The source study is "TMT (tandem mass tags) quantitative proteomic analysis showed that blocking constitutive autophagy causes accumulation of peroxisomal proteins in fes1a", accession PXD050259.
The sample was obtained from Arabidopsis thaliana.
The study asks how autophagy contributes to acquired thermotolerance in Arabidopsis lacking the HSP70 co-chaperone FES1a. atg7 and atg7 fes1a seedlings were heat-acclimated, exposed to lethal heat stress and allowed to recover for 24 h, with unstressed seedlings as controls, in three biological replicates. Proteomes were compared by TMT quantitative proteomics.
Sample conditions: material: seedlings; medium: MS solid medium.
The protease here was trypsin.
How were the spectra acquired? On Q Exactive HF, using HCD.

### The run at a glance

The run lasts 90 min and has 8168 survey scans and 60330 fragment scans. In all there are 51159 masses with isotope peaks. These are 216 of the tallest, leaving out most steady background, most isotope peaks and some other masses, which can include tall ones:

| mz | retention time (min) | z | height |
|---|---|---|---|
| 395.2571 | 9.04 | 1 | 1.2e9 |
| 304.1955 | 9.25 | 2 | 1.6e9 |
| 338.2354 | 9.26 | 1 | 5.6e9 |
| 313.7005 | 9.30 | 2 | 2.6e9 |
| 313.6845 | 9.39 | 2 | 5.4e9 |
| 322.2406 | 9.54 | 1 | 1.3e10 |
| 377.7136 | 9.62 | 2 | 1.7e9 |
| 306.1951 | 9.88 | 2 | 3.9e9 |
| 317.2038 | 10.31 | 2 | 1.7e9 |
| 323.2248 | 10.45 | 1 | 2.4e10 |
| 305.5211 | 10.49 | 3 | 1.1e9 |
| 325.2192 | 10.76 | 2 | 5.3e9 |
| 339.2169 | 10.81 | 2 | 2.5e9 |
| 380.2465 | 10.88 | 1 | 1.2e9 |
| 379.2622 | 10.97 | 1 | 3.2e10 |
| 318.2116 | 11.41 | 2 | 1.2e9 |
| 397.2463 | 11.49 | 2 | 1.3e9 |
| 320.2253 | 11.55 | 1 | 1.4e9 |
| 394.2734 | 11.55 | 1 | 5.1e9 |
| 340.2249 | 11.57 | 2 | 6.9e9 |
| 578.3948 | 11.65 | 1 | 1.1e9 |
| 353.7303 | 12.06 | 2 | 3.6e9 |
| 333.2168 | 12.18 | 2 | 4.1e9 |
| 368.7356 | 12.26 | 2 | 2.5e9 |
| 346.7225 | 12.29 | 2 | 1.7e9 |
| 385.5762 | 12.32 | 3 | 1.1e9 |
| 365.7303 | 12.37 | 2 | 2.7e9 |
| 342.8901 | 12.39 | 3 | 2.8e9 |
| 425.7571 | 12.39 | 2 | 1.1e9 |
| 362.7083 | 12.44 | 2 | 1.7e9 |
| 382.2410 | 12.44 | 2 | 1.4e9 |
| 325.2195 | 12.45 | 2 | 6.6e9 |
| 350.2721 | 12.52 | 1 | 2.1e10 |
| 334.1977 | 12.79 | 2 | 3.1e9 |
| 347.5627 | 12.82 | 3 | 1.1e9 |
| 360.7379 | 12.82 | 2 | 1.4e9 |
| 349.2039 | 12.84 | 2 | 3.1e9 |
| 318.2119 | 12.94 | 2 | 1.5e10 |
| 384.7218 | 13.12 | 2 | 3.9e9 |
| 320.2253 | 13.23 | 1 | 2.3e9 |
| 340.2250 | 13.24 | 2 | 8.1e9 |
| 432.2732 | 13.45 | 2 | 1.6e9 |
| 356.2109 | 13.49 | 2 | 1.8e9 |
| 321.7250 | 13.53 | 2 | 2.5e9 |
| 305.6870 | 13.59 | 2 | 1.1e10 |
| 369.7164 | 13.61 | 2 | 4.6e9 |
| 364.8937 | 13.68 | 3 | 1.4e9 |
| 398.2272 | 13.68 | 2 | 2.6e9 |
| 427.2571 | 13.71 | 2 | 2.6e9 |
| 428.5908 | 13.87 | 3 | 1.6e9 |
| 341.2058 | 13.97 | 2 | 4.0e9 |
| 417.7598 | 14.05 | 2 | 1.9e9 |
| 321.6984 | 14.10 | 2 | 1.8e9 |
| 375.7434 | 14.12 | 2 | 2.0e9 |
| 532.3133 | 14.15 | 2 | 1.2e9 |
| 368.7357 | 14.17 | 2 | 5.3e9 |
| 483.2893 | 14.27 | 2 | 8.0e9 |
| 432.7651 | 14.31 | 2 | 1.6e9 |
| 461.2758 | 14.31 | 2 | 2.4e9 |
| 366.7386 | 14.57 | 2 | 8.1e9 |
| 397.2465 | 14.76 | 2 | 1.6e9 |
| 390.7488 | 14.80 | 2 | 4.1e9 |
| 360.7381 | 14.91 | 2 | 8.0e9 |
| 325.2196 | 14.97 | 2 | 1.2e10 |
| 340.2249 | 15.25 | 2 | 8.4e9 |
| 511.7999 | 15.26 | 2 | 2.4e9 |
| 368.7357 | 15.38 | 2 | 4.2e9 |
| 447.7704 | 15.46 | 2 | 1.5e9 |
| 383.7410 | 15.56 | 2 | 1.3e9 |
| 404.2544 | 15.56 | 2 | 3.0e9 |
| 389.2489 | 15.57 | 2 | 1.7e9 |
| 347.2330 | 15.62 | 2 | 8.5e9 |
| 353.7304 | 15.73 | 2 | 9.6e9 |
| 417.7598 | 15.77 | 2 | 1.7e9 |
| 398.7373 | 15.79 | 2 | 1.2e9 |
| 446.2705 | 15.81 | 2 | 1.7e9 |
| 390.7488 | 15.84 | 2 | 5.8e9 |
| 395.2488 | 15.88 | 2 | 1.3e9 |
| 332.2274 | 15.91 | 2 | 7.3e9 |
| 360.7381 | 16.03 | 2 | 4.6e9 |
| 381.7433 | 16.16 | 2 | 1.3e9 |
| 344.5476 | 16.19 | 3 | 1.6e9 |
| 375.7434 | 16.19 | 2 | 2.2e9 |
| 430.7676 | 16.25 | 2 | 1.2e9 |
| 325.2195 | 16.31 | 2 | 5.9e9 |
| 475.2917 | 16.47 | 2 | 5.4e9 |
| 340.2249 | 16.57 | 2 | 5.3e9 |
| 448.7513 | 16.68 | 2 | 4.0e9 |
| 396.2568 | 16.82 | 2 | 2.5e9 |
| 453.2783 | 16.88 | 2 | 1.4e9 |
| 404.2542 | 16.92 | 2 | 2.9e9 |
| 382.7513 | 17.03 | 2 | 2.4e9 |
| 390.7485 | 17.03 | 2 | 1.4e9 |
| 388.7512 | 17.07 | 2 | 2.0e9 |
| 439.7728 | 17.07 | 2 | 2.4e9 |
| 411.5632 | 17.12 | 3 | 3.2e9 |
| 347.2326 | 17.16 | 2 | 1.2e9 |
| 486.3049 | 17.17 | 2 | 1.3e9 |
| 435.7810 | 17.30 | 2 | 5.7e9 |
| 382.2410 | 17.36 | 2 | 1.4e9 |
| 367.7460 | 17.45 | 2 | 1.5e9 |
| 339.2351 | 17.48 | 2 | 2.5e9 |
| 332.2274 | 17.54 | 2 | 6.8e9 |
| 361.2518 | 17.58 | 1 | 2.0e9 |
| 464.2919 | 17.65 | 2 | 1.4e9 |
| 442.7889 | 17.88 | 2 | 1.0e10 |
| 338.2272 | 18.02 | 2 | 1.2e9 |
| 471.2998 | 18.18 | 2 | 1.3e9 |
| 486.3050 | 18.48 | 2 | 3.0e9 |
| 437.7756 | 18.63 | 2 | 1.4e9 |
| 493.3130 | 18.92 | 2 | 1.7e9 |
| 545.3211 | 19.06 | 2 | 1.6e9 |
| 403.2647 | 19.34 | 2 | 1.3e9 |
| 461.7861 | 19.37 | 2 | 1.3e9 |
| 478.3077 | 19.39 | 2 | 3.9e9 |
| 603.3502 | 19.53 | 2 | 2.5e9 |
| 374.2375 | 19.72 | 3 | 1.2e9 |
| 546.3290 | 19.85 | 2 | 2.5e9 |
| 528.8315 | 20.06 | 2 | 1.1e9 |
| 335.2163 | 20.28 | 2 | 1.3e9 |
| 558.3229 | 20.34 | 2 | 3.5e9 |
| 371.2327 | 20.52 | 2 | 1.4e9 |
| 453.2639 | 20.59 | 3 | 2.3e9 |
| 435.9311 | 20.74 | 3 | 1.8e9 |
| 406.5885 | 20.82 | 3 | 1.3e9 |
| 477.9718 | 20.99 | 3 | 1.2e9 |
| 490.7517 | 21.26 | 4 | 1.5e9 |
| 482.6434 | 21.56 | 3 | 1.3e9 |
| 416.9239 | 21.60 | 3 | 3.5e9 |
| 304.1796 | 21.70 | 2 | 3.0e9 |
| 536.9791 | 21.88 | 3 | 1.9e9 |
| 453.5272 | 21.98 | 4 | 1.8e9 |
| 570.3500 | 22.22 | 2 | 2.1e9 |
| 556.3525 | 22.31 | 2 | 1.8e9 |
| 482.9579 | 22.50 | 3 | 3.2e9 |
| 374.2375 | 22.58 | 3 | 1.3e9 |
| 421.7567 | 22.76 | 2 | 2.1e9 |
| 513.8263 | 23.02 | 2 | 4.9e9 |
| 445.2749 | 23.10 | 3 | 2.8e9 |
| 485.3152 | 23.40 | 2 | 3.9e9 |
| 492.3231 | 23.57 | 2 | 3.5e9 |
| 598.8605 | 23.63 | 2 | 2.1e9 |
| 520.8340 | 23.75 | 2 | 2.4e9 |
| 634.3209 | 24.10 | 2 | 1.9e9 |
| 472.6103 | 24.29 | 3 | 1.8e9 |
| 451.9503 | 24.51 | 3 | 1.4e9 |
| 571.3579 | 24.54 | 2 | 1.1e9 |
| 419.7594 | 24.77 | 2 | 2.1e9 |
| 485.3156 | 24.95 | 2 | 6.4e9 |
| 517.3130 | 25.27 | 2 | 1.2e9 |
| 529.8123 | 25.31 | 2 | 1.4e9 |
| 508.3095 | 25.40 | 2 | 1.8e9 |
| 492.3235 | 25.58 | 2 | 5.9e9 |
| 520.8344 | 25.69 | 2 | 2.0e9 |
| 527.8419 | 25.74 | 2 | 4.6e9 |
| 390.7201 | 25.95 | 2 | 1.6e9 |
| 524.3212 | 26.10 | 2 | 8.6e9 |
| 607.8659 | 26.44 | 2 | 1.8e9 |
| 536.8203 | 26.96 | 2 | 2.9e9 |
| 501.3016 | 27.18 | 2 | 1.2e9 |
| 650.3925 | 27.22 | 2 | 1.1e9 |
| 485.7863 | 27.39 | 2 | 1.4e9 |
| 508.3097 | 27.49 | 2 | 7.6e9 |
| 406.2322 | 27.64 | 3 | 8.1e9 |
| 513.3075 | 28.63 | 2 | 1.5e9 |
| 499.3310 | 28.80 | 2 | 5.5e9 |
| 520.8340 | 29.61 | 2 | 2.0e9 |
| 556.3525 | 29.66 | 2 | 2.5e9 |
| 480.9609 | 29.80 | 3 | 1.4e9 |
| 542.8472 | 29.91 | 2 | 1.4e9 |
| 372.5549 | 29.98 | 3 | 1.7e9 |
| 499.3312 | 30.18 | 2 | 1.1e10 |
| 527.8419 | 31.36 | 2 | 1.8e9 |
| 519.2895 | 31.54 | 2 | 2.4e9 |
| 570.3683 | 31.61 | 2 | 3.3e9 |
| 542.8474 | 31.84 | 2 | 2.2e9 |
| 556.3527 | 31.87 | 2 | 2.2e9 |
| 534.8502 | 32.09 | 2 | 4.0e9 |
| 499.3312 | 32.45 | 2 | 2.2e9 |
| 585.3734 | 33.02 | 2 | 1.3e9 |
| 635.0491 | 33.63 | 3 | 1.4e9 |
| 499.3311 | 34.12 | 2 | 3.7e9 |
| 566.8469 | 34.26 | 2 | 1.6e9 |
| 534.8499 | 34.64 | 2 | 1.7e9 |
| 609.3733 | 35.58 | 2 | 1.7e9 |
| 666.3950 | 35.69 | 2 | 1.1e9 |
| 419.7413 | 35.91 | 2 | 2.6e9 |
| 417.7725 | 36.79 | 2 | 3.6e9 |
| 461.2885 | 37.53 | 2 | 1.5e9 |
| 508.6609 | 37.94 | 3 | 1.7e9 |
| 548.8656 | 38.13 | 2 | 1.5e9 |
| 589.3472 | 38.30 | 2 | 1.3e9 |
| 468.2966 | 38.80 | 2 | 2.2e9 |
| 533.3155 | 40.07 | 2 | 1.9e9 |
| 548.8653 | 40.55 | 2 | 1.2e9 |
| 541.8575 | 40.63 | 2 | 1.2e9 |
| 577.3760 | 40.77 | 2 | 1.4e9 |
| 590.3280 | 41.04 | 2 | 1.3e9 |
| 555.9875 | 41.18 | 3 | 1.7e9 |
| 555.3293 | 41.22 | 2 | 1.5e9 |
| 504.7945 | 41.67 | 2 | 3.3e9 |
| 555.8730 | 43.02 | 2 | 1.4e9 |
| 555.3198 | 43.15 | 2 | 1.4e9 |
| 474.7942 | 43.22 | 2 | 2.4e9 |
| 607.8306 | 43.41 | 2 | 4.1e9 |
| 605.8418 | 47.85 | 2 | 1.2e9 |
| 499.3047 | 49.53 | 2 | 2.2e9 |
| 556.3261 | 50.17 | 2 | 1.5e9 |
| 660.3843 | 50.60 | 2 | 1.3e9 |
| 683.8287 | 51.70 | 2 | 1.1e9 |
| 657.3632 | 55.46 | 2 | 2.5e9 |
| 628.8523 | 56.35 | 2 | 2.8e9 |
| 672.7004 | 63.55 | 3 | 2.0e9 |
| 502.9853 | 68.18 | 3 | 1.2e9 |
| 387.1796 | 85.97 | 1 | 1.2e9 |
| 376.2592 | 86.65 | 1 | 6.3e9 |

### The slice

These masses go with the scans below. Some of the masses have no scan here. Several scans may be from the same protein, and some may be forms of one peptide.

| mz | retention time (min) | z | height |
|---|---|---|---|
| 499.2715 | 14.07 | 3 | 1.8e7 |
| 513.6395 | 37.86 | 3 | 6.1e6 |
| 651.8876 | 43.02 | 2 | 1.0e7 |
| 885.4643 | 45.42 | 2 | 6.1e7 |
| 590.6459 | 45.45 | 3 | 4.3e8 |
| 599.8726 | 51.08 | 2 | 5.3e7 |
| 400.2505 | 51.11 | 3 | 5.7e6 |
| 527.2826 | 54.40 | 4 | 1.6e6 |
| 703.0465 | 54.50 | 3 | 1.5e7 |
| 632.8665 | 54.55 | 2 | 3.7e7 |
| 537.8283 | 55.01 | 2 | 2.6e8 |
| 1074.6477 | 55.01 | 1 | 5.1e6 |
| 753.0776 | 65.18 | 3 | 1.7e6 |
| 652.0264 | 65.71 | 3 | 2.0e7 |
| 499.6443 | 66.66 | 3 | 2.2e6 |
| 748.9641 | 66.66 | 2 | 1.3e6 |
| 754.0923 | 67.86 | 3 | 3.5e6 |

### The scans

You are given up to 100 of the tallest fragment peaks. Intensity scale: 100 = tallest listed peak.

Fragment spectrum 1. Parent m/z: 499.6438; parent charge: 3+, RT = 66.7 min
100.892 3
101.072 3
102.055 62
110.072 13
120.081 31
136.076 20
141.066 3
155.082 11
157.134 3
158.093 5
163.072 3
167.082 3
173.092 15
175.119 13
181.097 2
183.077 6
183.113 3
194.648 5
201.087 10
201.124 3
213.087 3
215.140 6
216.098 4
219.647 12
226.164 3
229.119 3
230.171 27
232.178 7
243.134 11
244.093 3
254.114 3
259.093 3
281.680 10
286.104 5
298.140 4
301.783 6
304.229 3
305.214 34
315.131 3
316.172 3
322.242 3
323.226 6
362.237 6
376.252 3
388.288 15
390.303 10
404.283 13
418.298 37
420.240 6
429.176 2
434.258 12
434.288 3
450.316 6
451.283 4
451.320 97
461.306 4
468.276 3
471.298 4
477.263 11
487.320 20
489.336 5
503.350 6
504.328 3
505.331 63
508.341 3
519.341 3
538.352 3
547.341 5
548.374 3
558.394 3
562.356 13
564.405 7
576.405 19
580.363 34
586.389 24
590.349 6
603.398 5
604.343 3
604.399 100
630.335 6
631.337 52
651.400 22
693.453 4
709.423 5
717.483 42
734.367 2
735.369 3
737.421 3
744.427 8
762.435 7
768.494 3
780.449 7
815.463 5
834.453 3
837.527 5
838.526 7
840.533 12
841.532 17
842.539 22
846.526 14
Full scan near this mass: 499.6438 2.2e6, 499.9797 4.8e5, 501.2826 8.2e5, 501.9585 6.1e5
Identified fragments:
* 451.32 = y1
* 226.16 = y1++
* 580.36 = y2
* 651.40 = y3
* 780.45 = y4
* 418.30 = b1
* 505.33 = b2
* 604.40 = b3
* 717.48 = b4
* 846.53 = b5
* 562.36 = y2-H2O
* 281.68 = y2-H2O++
* 762.44 = y4-H2O
* 487.32 = b2-H2O
* 586.39 = b3-H2O
* 390.30 = a1
* 576.41 = a3
* 173.09 = int(EA-CO)
* 183.08 = int(EA-H2O)
* 201.09 = int(EA)
* 215.14 = int(LE-CO)
* 243.13 = int(LE)
* 102.06 = Imm-E
* 305.21 = intact tag
Candidate: [TMTpro]-LSVLEAEK[TMTpro] 0.99
Source protein: hypothetical protein (AT9943_LOCUS391, A0A7G2DRC6)

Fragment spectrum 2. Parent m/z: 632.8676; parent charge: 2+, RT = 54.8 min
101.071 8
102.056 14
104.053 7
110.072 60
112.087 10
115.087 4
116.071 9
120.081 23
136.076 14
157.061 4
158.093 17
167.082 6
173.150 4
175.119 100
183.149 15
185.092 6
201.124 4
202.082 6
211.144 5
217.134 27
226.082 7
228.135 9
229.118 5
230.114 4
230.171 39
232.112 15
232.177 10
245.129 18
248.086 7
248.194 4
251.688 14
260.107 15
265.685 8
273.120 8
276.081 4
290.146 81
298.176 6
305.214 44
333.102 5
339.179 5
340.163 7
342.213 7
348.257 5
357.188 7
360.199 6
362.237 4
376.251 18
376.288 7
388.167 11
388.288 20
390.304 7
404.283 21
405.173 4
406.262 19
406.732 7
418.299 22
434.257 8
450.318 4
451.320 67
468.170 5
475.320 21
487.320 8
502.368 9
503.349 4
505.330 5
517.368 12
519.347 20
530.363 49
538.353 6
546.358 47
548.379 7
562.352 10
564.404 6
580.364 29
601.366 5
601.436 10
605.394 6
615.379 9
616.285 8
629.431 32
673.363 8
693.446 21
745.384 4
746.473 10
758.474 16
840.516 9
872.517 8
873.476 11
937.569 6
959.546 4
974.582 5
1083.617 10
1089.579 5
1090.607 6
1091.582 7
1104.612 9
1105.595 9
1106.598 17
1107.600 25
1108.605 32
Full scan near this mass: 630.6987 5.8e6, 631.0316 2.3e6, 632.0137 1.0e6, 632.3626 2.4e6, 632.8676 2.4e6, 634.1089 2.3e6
Identified fragments:
* 175.12 = y1
* 290.15 = y2
* 405.17 = y3
* 745.38 = y6
* 406.26 = b1
* 519.35 = b2
* 746.47 = b4
* 974.58 = b6
* 158.09 = y1-NH3
* 273.12 = y2-NH3
* 112.09 = Imm-R-NH3
* 305.21 = intact tag
Candidate: [TMTpro]-TIINLDDR selected as M+1 0.99
Source protein: Sedoheptulose-1,7-bisphosphatase, chloroplastic (At3g55800, P46283)

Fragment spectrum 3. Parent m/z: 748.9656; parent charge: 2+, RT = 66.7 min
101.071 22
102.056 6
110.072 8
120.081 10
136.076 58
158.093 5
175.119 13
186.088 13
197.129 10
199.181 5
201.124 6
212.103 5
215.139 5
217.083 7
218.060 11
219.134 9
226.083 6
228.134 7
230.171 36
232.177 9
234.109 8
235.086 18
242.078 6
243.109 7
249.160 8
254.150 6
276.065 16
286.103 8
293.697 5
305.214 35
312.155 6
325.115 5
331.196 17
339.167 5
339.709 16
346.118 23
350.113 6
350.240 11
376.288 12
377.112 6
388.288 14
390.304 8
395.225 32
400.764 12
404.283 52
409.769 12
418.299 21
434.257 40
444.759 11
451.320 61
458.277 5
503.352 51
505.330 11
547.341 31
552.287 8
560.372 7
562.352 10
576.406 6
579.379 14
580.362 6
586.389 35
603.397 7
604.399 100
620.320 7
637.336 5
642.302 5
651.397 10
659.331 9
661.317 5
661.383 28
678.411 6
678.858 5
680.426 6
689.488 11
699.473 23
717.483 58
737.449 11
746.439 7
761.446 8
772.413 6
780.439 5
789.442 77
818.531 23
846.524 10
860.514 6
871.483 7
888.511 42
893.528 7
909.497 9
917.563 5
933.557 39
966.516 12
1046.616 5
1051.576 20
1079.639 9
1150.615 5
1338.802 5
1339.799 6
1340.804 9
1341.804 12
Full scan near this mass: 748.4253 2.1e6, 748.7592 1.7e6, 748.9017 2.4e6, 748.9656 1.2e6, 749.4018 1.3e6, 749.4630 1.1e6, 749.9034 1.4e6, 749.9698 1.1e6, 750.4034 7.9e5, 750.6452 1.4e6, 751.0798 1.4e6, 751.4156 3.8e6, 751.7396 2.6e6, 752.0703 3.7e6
The same neutral mass as scan 1, in a different charge state and at about the same time. The peaks in common include that scan's b2, b3, b4, b5, y1, y2, y3 and y4.
Identified fragments:
* 451.32 = y1
* 580.36 = y2
* 651.40 = y3
* 780.44 = y4
* 893.53 = y5
* 418.30 = b1
* 505.33 = b2
* 604.40 = b3
* 717.48 = b4
* 846.52 = b5
* 917.56 = b6
* 562.35 = y2-H2O
* 586.39 = b3-H2O
* 699.47 = b4-H2O
* 390.30 = a1
* 576.41 = a3
* 689.49 = a4
* 818.53 = a5
* 102.06 = Imm-E
* 305.21 = intact tag
Candidate: [TMTpro]-LSVLEAEK[TMTpro] 0.99
Source protein: hypothetical protein (AT9943_LOCUS391, A0A7G2DRC6)
Probable co-eluting peptide: [TMTpro]-EINQVYIIGGDGTQK[TMTpro], 3+, precursor 748.43. Ions: b2 547.34, y2 579.38, b3 661.38, y3 680.43, y4 737.45, b4 789.44, b5 888.51, y6 909.50, y7 966.52, b6 1051.58

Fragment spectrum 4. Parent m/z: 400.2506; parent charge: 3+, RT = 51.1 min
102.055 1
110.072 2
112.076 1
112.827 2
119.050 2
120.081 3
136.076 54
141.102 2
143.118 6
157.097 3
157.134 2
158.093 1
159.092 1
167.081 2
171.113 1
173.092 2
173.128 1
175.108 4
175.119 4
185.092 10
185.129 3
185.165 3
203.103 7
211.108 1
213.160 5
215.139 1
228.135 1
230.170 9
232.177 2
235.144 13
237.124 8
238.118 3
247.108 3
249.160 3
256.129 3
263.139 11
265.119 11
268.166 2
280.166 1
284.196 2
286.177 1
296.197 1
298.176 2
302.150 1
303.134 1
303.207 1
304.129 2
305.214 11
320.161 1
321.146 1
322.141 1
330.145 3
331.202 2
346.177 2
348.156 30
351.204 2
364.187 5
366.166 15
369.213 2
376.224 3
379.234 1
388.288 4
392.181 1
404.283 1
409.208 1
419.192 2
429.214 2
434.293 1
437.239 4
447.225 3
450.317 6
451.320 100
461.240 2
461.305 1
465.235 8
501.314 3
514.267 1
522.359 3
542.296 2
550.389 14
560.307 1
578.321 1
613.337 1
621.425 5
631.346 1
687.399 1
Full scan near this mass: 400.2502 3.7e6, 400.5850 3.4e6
Identified fragments:
* 451.32 = y1
* 550.39 = y2
* 621.43 = y3
* 203.10 = b2
* 366.17 = b3
* 465.24 = b4
* 578.32 = b5
* 434.29 = y1-NH3
* 185.09 = b2-H2O
* 348.16 = b3-H2O
* 447.23 = b4-H2O
* 560.31 = b5-H2O
* 631.35 = b6-H2O
* 175.11 = a2
* 437.24 = a4
* 143.12 = int(AV-CO)
* 157.13 = int(LA-CO)
* 171.11 = int(AV)
* 185.13 = int(LA)
* 185.17 = int(VL-CO)
* 213.16 = int(VL)
* 235.14 = int(YV-CO)
* 237.12 = int(TY-CO)
* 247.11 = int(TY-H2O)
* 263.14 = int(YV)
* 265.12 = int(TY)
* 284.20 = int(VLA)
* 346.18 = int(TYV-H2O)
* 364.19 = int(TYV)
* 376.22 = int(YVL)
* 136.08 = Imm-Y
* 305.21 = intact tag
Candidate: TTYVLAVK[TMTpro] 0.99
Source protein: Sedoheptulose-1,7-bisphosphatase, chloroplastic (At3g55800, P46283)

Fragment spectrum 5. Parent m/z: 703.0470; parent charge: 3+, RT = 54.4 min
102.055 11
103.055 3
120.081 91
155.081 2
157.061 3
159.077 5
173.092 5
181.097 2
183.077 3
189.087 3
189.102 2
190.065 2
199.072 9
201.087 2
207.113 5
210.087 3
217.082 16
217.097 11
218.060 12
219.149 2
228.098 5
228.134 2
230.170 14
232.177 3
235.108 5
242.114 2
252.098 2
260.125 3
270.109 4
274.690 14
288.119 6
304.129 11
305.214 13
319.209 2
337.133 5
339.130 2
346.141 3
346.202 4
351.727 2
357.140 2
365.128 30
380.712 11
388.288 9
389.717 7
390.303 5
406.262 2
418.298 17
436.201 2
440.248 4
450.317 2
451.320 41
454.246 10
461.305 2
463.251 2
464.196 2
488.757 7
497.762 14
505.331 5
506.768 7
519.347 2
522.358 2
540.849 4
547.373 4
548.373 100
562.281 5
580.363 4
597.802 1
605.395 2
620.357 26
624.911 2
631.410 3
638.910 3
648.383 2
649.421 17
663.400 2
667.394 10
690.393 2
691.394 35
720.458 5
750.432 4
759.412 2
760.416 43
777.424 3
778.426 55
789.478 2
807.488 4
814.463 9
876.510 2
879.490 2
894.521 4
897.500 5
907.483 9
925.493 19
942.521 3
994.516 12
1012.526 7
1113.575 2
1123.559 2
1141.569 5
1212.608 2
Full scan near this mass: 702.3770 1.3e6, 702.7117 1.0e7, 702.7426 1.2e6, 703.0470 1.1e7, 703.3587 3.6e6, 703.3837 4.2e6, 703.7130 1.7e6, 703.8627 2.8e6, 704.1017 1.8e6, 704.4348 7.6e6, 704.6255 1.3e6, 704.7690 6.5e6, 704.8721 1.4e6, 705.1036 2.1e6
Identified fragments:
* 451.32 = y1
* 548.37 = y2
* 274.69 = y2++
* 649.42 = y3
* 720.46 = y4
* 807.49 = y5
* 894.52 = y6
* 418.30 = b1
* 505.33 = b2
* 620.36 = b3
* 691.39 = b4
* 778.43 = b5
* 925.49 = b6
* 1012.53 = b7
* 1141.57 = b8
* 1212.61 = b9
* 631.41 = y3-H2O
* 351.73 = y4-H2O++
* 789.48 = y5-H2O
* 876.51 = y6-H2O
* 760.42 = b5-H2O
* 907.48 = b6-H2O
* 994.52 = b7-H2O
* 1123.56 = b8-H2O
* 390.30 = a1
* 663.40 = a4
* 750.43 = a5
* 897.50 = a6
* 1113.58 = a8
* 155.08 = int(AT-H2O)
* 159.08 = int(AS)
* 173.09 = int(AT)
* 183.08 = int(EA-H2O)
* 189.09 = int(SE-CO)
* 199.07 = int(SE-H2O)
* 201.09 = int(EA)
* 207.11 = int(SF-CO)
* 217.08 = int(SE)
* 217.10 = int(SF-H2O)
* 235.11 = int(SF)
* 242.11 = int(SAT-H2O)
* 260.13 = int(SAT)
* 270.11 = int(SEA-H2O)
* 288.12 = int(SEA)
* 102.06 = Imm-E
* 120.08 = Imm-F
* 305.21 = intact tag
Candidate: [TMTpro]-ISDASFSEASSATPK[TMTpro] selected as M+1 0.99
Source protein: Acetolactate synthase small subunit 1, chloroplastic (AHASS1, Q93YZ7)

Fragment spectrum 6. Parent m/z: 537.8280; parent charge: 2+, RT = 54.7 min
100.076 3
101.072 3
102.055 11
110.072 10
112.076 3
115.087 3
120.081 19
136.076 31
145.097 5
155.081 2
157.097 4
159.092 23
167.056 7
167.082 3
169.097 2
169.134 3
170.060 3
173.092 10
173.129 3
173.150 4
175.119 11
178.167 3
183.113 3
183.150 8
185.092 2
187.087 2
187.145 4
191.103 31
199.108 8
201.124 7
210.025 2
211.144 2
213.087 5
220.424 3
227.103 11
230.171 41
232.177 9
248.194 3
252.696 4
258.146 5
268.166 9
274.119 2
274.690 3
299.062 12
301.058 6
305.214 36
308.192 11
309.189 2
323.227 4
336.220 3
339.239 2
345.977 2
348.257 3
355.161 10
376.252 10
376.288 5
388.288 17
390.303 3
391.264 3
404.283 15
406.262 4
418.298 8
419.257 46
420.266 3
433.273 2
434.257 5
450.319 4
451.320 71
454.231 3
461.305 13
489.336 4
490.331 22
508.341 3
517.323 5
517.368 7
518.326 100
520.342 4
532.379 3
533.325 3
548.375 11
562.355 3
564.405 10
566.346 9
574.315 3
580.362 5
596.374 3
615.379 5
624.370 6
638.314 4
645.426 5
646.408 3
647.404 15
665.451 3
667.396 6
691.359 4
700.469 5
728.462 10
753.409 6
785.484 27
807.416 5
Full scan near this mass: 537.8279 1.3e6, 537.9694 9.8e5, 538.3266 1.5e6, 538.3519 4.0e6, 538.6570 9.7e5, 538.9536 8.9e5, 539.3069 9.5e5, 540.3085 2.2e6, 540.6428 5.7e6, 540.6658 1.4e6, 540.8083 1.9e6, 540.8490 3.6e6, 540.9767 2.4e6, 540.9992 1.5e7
Identified fragments:
* 191.10 = y2
* 419.26 = b1
* 518.33 = b2
* 615.38 = b3
* 728.46 = b4
* 785.48 = b5
* 173.09 = y2-H2O
* 391.26 = a1
* 490.33 = a2
* 700.47 = a4
* 258.15 = int(GVT)
* 268.17 = int(PIG)
* 305.21 = intact tag
Candidate: [TMTpro]-NVPIGVTA 0.95
Source protein: Sedoheptulose-1,7-bisphosphatase, chloroplastic (At3g55800, P46283)

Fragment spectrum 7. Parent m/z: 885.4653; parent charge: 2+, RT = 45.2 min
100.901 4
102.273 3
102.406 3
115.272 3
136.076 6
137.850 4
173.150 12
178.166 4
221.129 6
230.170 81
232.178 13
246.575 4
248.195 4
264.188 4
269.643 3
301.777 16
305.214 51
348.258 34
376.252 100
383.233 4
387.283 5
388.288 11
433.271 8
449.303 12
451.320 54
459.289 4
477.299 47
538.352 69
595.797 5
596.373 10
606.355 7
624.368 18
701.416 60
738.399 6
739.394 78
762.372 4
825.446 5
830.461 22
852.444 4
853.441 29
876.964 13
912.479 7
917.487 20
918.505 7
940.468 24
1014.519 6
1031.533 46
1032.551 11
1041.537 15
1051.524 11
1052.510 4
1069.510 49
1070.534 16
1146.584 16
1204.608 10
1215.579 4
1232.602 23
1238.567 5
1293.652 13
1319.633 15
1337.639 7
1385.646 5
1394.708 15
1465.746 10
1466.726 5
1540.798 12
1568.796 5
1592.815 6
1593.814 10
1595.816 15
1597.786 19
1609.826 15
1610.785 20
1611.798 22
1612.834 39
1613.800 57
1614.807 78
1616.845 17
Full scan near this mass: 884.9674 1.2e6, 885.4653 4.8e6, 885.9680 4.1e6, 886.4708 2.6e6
Identified fragments:
* 451.32 = y1
* 538.35 = y2
* 701.42 = y3
* 830.46 = y4
* 917.49 = y5
* 1031.53 = y6
* 376.25 = b1
* 477.30 = b2
* 624.37 = b3
* 739.39 = b4
* 853.44 = b5
* 940.47 = b6
* 1069.51 = b7
* 459.29 = b2-H2O
* 606.36 = b3-H2O
* 348.26 = a1
* 449.30 = a2
* 596.37 = a3
* 825.45 = a5
* 912.48 = a6
* 136.08 = Imm-Y
* 305.21 = intact tag
Candidate: [TMTpro]-ATFDNSEYSK[TMTpro] 0.99
Source protein: Sedoheptulose-1,7-bisphosphatase, chloroplastic (At3g55800, P46283)

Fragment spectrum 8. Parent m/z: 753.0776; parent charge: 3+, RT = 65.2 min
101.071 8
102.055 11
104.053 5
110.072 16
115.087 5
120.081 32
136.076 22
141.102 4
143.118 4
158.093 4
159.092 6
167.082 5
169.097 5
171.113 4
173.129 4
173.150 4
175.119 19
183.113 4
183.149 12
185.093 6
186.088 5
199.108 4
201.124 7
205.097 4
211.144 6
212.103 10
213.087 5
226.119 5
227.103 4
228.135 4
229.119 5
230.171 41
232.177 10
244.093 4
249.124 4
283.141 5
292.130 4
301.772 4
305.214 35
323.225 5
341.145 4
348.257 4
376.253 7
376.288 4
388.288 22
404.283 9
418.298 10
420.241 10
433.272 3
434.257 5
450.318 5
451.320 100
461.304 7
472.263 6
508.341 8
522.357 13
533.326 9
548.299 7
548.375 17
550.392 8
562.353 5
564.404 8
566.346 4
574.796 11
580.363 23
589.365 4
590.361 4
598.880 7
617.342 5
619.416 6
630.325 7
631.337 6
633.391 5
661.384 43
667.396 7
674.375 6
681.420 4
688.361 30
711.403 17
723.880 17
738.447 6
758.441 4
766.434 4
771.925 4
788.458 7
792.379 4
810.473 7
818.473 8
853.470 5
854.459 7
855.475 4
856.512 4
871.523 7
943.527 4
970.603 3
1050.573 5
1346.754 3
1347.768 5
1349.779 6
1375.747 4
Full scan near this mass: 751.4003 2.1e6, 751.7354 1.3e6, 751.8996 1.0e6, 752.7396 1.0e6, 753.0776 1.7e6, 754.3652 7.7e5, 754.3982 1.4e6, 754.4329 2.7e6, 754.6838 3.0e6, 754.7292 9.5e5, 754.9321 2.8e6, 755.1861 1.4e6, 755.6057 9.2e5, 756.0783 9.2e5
Identified fragments:
* 451.32 = y1
* 580.36 = y2
* 711.40 = y3
* 810.47 = y4
* 434.26 = b1
* 590.36 = b2
* 818.47 = b4
* 574.80 = b7++
* 631.34 = b8++
* 688.36 = b9++
* 723.88 = b10++
* 562.35 = y2-H2O
* 102.06 = Imm-E
* 104.05 = Imm-M
* 305.21 = intact tag
Candidate: [TMTpro]-ERDLSENLNAVMEK[TMTpro] selected as M+1 0.99
Source protein: hypothetical protein (AT9943_LOCUS391, A0A7G2DRC6)

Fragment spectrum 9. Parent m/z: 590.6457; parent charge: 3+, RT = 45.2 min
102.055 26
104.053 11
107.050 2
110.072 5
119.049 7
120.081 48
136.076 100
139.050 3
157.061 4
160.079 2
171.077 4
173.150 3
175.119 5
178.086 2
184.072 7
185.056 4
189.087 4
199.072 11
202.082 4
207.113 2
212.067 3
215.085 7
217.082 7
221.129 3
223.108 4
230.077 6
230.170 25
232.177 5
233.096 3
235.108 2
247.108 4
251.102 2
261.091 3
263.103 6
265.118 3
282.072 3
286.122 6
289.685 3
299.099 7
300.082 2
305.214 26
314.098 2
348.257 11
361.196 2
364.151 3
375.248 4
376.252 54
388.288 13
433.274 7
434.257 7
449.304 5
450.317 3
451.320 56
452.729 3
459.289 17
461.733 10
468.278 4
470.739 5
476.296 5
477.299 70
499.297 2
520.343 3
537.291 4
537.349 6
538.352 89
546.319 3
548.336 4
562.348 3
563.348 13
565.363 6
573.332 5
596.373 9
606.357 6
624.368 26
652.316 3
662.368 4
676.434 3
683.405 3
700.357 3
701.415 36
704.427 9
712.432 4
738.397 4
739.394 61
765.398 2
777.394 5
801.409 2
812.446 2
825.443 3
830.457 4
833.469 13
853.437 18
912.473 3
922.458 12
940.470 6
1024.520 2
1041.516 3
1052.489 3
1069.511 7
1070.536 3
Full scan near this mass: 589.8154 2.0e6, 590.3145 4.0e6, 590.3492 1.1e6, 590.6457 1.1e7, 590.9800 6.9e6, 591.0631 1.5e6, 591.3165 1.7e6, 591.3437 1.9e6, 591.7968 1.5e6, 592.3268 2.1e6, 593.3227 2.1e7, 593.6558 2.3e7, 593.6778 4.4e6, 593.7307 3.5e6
The same neutral mass as scan 7, in a different charge state and at about the same time. Shared peaks include scan 7's b4, b5, b6, b7, y1, y2, y3 and y4.
Identified fragments:
* 451.32 = y1
* 538.35 = y2
* 701.42 = y3
* 830.46 = y4
* 376.25 = b1
* 477.30 = b2
* 624.37 = b3
* 739.39 = b4
* 853.44 = b5
* 940.47 = b6
* 1069.51 = b7
* 520.34 = y2-H2O
* 683.41 = y3-H2O
* 812.45 = y4-H2O
* 459.29 = b2-H2O
* 606.36 = b3-H2O
* 922.46 = b6-H2O
* 1052.49 = b7-NH3
* 348.26 = a1
* 449.30 = a2
* 596.37 = a3
* 825.44 = a5
* 912.47 = a6
* 1041.52 = a7
* 184.07 = int(NS-H2O)
* 189.09 = int(SE-CO)
* 199.07 = int(SE-H2O)
* 202.08 = int(NS)
* 217.08 = int(SE)
* 223.11 = int(YS-CO)
* 230.08 = int(DN)
* 235.11 = int(FD-CO)
* 251.10 = int(YS)
* 263.10 = int(FD)
* 364.15 = int(TFD)
* 102.06 = Imm-E
* 120.08 = Imm-F
* 136.08 = Imm-Y
* 305.21 = intact tag
Candidate: [TMTpro]-ATFDNSEYSK[TMTpro] 0.99
Source protein: Sedoheptulose-1,7-bisphosphatase, chloroplastic (At3g55800, P46283)

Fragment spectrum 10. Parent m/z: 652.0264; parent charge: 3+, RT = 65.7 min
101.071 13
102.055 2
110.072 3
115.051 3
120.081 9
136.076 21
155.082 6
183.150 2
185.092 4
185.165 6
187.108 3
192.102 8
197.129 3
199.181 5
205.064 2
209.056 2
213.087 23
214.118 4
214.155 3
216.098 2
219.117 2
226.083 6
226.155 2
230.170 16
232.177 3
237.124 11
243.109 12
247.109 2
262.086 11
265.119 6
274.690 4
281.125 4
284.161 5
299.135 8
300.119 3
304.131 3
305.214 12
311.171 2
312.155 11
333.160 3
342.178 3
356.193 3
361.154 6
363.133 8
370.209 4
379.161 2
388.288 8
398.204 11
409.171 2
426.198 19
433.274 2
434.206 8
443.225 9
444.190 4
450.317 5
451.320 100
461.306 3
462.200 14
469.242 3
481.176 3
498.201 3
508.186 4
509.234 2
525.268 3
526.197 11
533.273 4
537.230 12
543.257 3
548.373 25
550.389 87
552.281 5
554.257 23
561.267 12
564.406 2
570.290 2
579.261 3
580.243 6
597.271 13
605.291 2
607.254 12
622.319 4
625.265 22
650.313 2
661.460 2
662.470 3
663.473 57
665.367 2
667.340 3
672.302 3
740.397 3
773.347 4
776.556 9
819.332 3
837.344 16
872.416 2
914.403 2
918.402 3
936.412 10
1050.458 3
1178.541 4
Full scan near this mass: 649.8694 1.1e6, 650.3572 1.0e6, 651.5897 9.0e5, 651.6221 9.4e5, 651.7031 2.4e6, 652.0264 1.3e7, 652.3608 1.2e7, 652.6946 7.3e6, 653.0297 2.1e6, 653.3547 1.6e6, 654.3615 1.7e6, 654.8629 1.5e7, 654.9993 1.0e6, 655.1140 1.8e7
Identified fragments:
* 451.32 = y1
* 550.39 = y2
* 663.47 = y3
* 776.56 = y4
* 265.12 = b2
* 379.16 = b4
* 526.20 = b5
* 625.27 = b6
* 837.34 = b8
* 936.41 = b9
* 1050.46 = b10
* 247.11 = b2-H2O
* 304.13 = b3-H2O
* 361.15 = b4-H2O
* 462.20 = b5-CH4SO
* 508.19 = b5-H2O
* 561.27 = b6-CH4SO
* 607.25 = b6-H2O
* 773.35 = b8-CH4SO
* 819.33 = b8-H2O
* 872.42 = b9-CH4SO
* 918.40 = b9-H2O
* 237.12 = a2
* 498.20 = a5
* 597.27 = a6
* 115.05 = int(GG)
* 185.09 = int(PD-CO)
* 197.13 = int(VP)
* 205.06 = int(GM[Oxidation])
* 213.09 = int(PD)
* 214.12 = int(VN)
* 216.10 = int(TGG)
* 243.11 = int(NQ)
* 262.09 = int(GGM[Oxidation])
* 312.16 = int(VPD)
* 342.18 = int(VNQ)
* 356.19 = int(NQI)
* 363.13 = int(TGGM[Oxidation])
* 426.20 = int(PDVN)
* 554.26 = int(PDVNQ)
* 667.34 = int(PDVNQI)
* 101.07 = Imm-Q
* 136.08 = Imm-Y
* 305.21 = intact tag
Candidate: YTGGM[Oxidation]VPDVNQIIVK[TMTpro] 0.99
Source protein: Sedoheptulose-1,7-bisphosphatase, chloroplastic (At3g55800, P46283)

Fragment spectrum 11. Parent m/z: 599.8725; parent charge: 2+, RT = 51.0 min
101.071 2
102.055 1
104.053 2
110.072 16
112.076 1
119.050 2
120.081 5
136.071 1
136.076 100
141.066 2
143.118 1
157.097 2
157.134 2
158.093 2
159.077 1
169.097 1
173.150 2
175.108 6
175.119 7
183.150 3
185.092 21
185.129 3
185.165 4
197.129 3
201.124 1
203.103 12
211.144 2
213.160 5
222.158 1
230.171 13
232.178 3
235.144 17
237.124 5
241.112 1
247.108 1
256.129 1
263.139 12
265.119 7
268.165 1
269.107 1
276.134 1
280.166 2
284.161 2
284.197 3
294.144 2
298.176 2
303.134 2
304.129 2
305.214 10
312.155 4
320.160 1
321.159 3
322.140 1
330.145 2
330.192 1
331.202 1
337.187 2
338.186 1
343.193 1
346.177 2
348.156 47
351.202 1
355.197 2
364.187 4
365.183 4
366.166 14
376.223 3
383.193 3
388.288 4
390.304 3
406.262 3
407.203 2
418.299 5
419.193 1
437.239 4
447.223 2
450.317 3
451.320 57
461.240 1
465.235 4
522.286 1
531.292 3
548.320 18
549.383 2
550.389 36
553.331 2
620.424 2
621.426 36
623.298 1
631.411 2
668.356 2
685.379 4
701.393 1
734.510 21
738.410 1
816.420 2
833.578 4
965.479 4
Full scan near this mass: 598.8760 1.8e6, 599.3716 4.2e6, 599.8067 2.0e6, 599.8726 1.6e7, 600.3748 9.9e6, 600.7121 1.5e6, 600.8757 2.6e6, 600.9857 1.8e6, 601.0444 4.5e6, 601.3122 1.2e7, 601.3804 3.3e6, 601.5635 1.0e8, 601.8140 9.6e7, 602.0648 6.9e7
The same neutral mass as scan 4, at another charge and at about the same time. Shared peaks include scan 4's b2, b3, b4, y1, y2 and y3.
Identified fragments:
* 451.32 = y1
* 550.39 = y2
* 621.43 = y3
* 734.51 = y4
* 833.58 = y5
* 203.10 = b2
* 366.17 = b3
* 465.24 = b4
* 185.09 = b2-H2O
* 348.16 = b3-H2O
* 447.22 = b4-H2O
* 175.11 = a2
* 437.24 = a4
* 157.13 = int(LA-CO)
* 185.13 = int(LA)
* 185.17 = int(VL-CO)
* 213.16 = int(VL)
* 235.14 = int(YV-CO)
* 237.12 = int(TY-CO)
* 247.11 = int(TY-H2O)
* 263.14 = int(YV)
* 265.12 = int(TY)
* 284.20 = int(VLA)
* 346.18 = int(TYV-H2O)
* 364.19 = int(TYV)
* 376.22 = int(YVL)
* 136.08 = Imm-Y
* 305.21 = intact tag
Candidate: TTYVLAVK[TMTpro] 0.99
Source protein: Sedoheptulose-1,7-bisphosphatase, chloroplastic (At3g55800, P46283)

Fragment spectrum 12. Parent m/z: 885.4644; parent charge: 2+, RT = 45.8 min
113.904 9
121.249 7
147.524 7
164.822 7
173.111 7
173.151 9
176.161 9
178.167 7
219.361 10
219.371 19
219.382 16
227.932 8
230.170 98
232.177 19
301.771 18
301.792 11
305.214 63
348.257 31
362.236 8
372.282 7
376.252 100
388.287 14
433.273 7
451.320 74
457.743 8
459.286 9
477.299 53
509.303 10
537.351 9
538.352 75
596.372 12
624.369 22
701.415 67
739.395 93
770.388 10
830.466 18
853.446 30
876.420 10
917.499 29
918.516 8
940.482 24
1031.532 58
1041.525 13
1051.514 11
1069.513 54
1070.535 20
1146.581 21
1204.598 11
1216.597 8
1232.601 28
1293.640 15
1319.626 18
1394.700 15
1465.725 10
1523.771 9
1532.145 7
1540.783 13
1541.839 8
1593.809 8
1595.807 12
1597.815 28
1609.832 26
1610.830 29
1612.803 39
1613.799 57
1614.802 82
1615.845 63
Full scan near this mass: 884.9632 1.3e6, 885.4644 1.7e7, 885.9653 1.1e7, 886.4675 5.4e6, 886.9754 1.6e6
The same neutral mass as scan 9, at another charge. Recurring here: scan 9's b4, b5, b6, b7, y1, y2, y3 and y4.
Identified fragments:
* 451.32 = y1
* 538.35 = y2
* 701.42 = y3
* 830.47 = y4
* 917.50 = y5
* 1031.53 = y6
* 1146.58 = y7
* 1293.64 = y8
* 1394.70 = y9
* 376.25 = b1
* 477.30 = b2
* 624.37 = b3
* 739.40 = b4
* 853.45 = b5
* 940.48 = b6
* 1069.51 = b7
* 1319.63 = b9
* 459.29 = b2-H2O
* 1051.51 = b7-H2O
* 348.26 = a1
* 596.37 = a3
* 1041.53 = a7
* 305.21 = intact tag
Candidate: [TMTpro]-ATFDNSEYSK[TMTpro] 0.99
Source protein: Sedoheptulose-1,7-bisphosphatase, chloroplastic (At3g55800, P46283)

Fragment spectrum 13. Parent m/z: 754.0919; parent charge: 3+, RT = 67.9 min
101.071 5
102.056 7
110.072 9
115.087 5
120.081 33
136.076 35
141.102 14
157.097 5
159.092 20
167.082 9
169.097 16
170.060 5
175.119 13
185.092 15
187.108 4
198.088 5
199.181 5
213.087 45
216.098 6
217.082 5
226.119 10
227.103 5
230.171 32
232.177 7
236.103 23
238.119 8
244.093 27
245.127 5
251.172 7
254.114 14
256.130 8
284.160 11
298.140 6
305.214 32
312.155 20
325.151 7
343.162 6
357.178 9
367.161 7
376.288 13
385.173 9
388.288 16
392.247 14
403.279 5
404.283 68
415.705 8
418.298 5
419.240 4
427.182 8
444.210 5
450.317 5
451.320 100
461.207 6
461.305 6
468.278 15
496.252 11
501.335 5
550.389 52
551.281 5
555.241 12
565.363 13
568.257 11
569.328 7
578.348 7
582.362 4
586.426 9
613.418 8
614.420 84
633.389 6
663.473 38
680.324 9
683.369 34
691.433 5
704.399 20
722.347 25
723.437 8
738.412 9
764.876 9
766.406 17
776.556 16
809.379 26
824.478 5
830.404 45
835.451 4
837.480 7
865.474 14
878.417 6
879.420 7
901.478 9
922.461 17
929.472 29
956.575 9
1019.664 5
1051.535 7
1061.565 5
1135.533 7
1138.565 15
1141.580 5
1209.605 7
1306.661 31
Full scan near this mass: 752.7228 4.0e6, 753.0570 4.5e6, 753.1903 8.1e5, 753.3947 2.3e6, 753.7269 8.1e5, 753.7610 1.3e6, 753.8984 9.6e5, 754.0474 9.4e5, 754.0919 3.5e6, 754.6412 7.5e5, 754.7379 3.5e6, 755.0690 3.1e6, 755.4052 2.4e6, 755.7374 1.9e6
Identified fragments:
* 451.32 = y1
* 550.39 = y2
* 663.47 = y3
* 776.56 = y4
* 468.28 = b1
* 569.33 = b2
* 683.37 = b4
* 830.40 = b5
* 929.47 = b6
* 766.41 = b5-CH4SO
* 865.47 = b6-CH4SO
* 901.48 = a6
* 198.09 = int(TGG-H2O)
* 216.10 = int(TGG)
* 312.16 = int(VPD)
* 343.16 = int(VN[Deamidated]Q)
* 357.18 = int(N[Deamidated]QI)
* 427.18 = int(PDVN[Deamidated])
* 555.24 = int(PDVN[Deamidated]Q)
* 101.07 = Imm-Q
* 136.08 = Imm-Y
* 305.21 = intact tag
Candidate: [TMTpro]-YTGGM[Oxidation]VPDVN[Deamidated]QIIVK[TMTpro] selected as M+1 0.70 / [TMTpro]-YTGGM[Oxidation]VPDVNQ[Deamidated]IIVK[TMTpro] selected as M+1 0.15 / [TMTpro]-YTGGM[Oxidation]VPDVNQIIVK[TMTpro] selected as M+2 0.05
Source protein: Sedoheptulose-1,7-bisphosphatase, chloroplastic (At3g55800, P46283)

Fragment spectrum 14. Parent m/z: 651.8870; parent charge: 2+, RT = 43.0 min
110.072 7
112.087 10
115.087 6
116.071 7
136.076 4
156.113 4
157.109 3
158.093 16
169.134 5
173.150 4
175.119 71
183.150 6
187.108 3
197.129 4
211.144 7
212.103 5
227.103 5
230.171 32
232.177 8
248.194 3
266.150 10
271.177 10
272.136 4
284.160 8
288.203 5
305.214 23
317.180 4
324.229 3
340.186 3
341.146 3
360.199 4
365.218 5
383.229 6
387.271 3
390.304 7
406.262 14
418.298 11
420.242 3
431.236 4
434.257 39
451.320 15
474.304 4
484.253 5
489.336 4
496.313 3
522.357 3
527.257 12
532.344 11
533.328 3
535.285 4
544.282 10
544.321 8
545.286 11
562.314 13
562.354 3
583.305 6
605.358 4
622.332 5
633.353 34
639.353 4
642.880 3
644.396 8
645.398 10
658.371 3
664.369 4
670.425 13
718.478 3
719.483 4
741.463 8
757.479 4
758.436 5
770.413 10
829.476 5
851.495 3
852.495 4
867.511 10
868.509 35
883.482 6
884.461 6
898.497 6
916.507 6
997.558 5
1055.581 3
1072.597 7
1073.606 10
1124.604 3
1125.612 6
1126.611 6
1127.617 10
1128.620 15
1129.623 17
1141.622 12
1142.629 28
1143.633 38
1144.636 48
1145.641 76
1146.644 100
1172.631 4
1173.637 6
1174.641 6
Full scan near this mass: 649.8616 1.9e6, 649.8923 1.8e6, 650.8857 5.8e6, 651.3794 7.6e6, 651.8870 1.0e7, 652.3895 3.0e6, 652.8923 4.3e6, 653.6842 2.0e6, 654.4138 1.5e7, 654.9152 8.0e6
Identified fragments:
* 175.12 = y1
* 288.20 = y2
* 387.27 = y3
* 474.30 = y4
* 670.43 = y6
* 741.46 = y7
* 434.26 = b1
* 562.31 = b2
* 633.35 = b3
* 829.48 = b5
* 916.51 = b6
* 157.11 = y1-H2O
* 158.09 = y1-NH3
* 271.18 = y2-NH3
* 852.50 = y8-NH3
* 545.29 = b2-NH3
* 898.50 = b6-H2O
* 997.56 = b7-H2O
* 406.26 = a1
* 605.36 = a3
* 642.88 = prec-H2O++
* 266.15 = int(PVS-H2O)
* 284.16 = int(PVS)
* 383.23 = int(PVSV)
* 496.31 = int(PVSVL)
* 112.09 = Imm-R-NH3
* 305.21 = intact tag
Candidate: [TMTpro]-EQAPVSVLR 0.99
Source protein: Acetolactate synthase small subunit 1, chloroplastic (AHASS1, Q93YZ7)

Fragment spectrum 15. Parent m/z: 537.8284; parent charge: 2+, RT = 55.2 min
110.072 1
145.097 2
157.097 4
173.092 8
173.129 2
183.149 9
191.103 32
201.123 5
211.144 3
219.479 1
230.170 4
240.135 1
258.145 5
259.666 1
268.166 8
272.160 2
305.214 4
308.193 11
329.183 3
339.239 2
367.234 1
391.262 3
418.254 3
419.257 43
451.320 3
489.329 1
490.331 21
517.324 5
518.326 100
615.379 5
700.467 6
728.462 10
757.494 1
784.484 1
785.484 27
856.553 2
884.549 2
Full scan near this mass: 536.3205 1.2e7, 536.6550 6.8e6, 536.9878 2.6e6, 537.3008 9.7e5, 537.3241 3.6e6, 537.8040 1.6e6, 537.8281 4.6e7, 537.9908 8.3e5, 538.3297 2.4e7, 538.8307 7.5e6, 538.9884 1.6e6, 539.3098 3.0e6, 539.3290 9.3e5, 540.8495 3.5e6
Same precursor as scan 6. Shared peaks include scan 6's b1, b2, b3, b4, b5 and y2.
Identified fragments:
* 191.10 = y2
* 419.26 = b1
* 518.33 = b2
* 615.38 = b3
* 728.46 = b4
* 785.48 = b5
* 884.55 = b6
* 173.09 = y2-H2O
* 272.16 = y3-H2O
* 329.18 = y4-H2O
* 391.26 = a1
* 490.33 = a2
* 700.47 = a4
* 757.49 = a5
* 856.55 = a6
* 157.10 = int(GV)
* 173.13 = int(VT-CO)
* 183.15 = int(PI-CO)
* 201.12 = int(VT)
* 211.14 = int(PI)
* 240.14 = int(GVT-H2O)
* 258.15 = int(GVT)
* 268.17 = int(PIG)
* 367.23 = int(VPIG)
* 305.21 = intact tag
Candidate: [TMTpro]-NVPIGVTA 0.99
Source protein: Sedoheptulose-1,7-bisphosphatase, chloroplastic (At3g55800, P46283)

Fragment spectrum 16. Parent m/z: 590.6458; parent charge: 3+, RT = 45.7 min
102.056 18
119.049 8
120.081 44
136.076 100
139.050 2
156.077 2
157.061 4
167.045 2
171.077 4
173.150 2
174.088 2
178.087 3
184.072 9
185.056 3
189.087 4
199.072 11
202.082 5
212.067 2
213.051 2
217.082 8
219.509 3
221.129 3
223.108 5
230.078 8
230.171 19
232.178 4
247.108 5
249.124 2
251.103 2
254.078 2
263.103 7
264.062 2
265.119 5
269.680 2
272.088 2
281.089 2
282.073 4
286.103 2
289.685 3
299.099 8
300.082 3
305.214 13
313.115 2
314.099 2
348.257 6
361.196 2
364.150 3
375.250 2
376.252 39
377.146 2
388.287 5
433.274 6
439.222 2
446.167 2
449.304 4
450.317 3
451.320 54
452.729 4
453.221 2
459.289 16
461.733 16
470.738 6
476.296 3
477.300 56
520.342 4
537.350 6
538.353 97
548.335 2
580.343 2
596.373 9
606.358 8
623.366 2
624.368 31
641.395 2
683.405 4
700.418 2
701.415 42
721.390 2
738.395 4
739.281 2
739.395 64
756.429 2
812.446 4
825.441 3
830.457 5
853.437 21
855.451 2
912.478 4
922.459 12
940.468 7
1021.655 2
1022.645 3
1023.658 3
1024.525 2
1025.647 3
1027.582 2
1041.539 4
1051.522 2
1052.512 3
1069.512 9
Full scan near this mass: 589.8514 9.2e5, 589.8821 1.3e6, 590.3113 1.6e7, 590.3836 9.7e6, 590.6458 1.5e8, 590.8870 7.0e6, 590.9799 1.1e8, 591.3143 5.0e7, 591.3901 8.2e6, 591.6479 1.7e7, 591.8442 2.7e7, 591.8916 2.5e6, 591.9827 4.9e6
Same precursor as scan 9. Recurring here: that scan's b4, b5, b6, b7, y1, y2, y3 and y4.
Identified fragments:
* 451.32 = y1
* 538.35 = y2
* 269.68 = y2++
* 701.42 = y3
* 830.46 = y4
* 376.25 = b1
* 477.30 = b2
* 624.37 = b3
* 739.40 = b4
* 853.44 = b5
* 940.47 = b6
* 1069.51 = b7
* 520.34 = y2-H2O
* 683.41 = y3-H2O
* 812.45 = y4-H2O
* 459.29 = b2-H2O
* 606.36 = b3-H2O
* 721.39 = b4-H2O
* 922.46 = b6-H2O
* 348.26 = a1
* 449.30 = a2
* 596.37 = a3
* 825.44 = a5
* 912.48 = a6
* 174.09 = int(NS-CO)
* 184.07 = int(NS-H2O)
* 189.09 = int(SE-CO)
* 199.07 = int(SE-H2O)
* 202.08 = int(NS)
* 217.08 = int(SE)
* 221.13 = int(TF-CO)
* 223.11 = int(YS-CO)
* 230.08 = int(DN)
* 249.12 = int(TF)
* 251.10 = int(YS)
* 263.10 = int(FD)
* 364.15 = int(TFD)
* 377.15 = int(FDN)
* 102.06 = Imm-E
* 120.08 = Imm-F
* 136.08 = Imm-Y
* 305.21 = intact tag
Candidate: [TMTpro]-ATFDNSEYSK[TMTpro] 0.99
Source protein: Sedoheptulose-1,7-bisphosphatase, chloroplastic (At3g55800, P46283)

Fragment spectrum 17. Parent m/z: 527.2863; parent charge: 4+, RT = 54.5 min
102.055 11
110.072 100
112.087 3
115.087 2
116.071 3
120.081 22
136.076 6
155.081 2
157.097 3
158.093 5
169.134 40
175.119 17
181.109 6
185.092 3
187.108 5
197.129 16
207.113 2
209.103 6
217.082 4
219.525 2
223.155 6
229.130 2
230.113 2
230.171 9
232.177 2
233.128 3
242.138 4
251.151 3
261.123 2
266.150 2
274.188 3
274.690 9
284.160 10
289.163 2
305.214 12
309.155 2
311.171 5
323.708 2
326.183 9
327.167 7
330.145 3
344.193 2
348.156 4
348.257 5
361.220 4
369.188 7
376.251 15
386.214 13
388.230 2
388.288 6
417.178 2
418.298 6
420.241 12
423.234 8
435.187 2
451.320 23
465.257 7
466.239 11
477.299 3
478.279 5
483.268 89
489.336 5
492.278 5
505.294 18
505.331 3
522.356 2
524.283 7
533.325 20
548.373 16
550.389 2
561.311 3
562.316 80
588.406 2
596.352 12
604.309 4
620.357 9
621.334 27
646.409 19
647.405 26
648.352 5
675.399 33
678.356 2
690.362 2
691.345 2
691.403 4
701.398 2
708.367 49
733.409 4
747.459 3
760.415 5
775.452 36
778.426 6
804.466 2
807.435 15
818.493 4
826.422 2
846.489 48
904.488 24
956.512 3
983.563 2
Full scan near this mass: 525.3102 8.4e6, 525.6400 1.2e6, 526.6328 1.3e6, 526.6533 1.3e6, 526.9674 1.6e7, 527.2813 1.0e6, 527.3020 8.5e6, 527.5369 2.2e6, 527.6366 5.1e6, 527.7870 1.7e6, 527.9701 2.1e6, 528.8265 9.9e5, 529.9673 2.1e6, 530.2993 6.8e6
Identified fragments:
* 451.32 = y1
* 548.37 = y2
* 274.69 = y2++
* 708.37 = y11++
* 418.30 = b1
* 505.33 = b2
* 620.36 = b3
* 778.43 = b5
* 760.42 = b5-H2O
* 102.06 = Imm-E
* 120.08 = Imm-F
* 305.21 = intact tag
Candidate: [TMTpro]-ISDASFSEASSATPK[TMTpro] 0.70
Source protein: Acetolactate synthase small subunit 1, chloroplastic (AHASS1, Q93YZ7), if the peptide is right
Probable co-eluting peptide: [TMTpro]-DLLEAHIPPGGR, 3+, precursor 526.97. Ions: y1 175.12, y3 289.16, y4 386.21, y5 483.27, b2 533.33, y6 596.35, b3 646.41, y7 733.41, b4 775.45, b5 846.49

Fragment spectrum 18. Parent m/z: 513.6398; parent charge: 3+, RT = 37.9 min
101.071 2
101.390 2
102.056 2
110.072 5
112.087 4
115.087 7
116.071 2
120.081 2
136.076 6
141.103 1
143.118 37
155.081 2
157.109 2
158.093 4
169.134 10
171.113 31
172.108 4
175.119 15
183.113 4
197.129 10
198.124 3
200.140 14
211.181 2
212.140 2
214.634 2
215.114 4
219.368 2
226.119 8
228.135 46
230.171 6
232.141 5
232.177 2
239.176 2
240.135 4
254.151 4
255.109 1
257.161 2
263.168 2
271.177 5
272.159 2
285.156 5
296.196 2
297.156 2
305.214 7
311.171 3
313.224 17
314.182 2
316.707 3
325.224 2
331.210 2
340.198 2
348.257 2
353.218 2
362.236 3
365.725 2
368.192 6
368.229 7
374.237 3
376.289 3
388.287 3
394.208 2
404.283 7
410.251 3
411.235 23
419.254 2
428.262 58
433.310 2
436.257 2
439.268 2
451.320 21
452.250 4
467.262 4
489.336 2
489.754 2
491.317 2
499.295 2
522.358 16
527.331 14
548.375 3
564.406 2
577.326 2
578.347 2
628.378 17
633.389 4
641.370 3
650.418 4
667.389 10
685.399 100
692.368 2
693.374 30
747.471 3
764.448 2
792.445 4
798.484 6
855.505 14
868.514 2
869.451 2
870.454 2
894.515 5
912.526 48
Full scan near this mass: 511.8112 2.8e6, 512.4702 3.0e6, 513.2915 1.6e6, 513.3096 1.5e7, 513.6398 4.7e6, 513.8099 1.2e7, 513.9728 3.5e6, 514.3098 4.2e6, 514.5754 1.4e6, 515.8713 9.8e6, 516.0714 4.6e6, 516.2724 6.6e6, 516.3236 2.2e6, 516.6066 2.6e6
Identified fragments:
* 451.32 = y1
* 522.36 = y2
* 650.42 = y3
* 747.47 = y4
* 374.24 = y4++
* 404.28 = b1
* 491.32 = b2
* 578.35 = b3
* 693.37 = b4
* 792.45 = b5
* 433.31 = y1-H2O
* 633.39 = y3-NH3
* 365.73 = y4-NH3++
* 376.29 = a1
* 764.45 = a5
* 101.07 = Imm-Q
* 305.21 = intact tag
Candidate: [TMTpro]-VSSDVPQAK[TMTpro] 0.90
Source protein: hypothetical protein (AT9943_LOCUS391, A0A7G2DRC6)

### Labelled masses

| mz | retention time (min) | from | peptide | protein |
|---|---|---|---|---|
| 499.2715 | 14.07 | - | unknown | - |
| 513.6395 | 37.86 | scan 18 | [TMTpro]-VSSDVPQAK[TMTpro] | hypothetical protein (A0A7G2DRC6) |
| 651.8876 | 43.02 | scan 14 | [TMTpro]-EQAPVSVLR | AHASS1 |
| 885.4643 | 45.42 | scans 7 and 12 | [TMTpro]-ATFDNSEYSK[TMTpro] | At3g55800 |
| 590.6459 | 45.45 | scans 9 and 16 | [TMTpro]-ATFDNSEYSK[TMTpro] | At3g55800 |
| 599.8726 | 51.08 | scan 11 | TTYVLAVK[TMTpro] | At3g55800 |
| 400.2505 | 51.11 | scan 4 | TTYVLAVK[TMTpro] | At3g55800 |
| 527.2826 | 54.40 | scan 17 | [TMTpro]-ISDASFSEASSATPK[TMTpro] (uncertain) | AHASS1, if the peptide is right |
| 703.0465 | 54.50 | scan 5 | [TMTpro]-ISDASFSEASSATPK[TMTpro] selected as M+1 | AHASS1 |
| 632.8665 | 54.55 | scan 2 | [TMTpro]-TIINLDDR selected as M+1 | At3g55800 |
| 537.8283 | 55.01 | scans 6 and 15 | [TMTpro]-NVPIGVTA | At3g55800 |
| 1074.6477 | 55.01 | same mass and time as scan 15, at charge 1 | [TMTpro]-NVPIGVTA | At3g55800 |
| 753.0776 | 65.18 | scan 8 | [TMTpro]-ERDLSENLNAVMEK[TMTpro] selected as M+1 | hypothetical protein (A0A7G2DRC6) |
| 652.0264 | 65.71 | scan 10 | YTGGM[Oxidation]VPDVNQIIVK[TMTpro] | At3g55800 |
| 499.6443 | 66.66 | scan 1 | [TMTpro]-LSVLEAEK[TMTpro] | hypothetical protein (A0A7G2DRC6) |
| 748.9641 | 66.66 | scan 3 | [TMTpro]-LSVLEAEK[TMTpro] | hypothetical protein (A0A7G2DRC6) |
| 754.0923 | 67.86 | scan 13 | [TMTpro]-YTGGM[Oxidation]VPDVN[Deamidated]QIIVK[TMTpro] selected as M+1 (uncertain) | At3g55800 |

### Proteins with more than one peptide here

- Scans 1, 3, 8 and 18: 3 peptides of hypothetical protein (AT9943_LOCUS391, A0A7G2DRC6). These scans cover residues 7-15, 283-296 and 511-518 of its 922 residues.
- Scans 2, 4, 6, 7, 9, 10, 11, 12, 13, 15 and 16: 5 peptides of Sedoheptulose-1,7-bisphosphatase, chloroplastic (At3g55800, P46283). These scans cover residues 223-230, 268-277, 291-305, 353-360 and 386-393 of its 393 residues.
- Scans 5 and 14: 2 peptides of Acetolactate synthase small subunit 1, chloroplastic (AHASS1, Q93YZ7). These scans cover residues 67-81 and 260-268 of its 491 residues. Scan 17 may belong here too.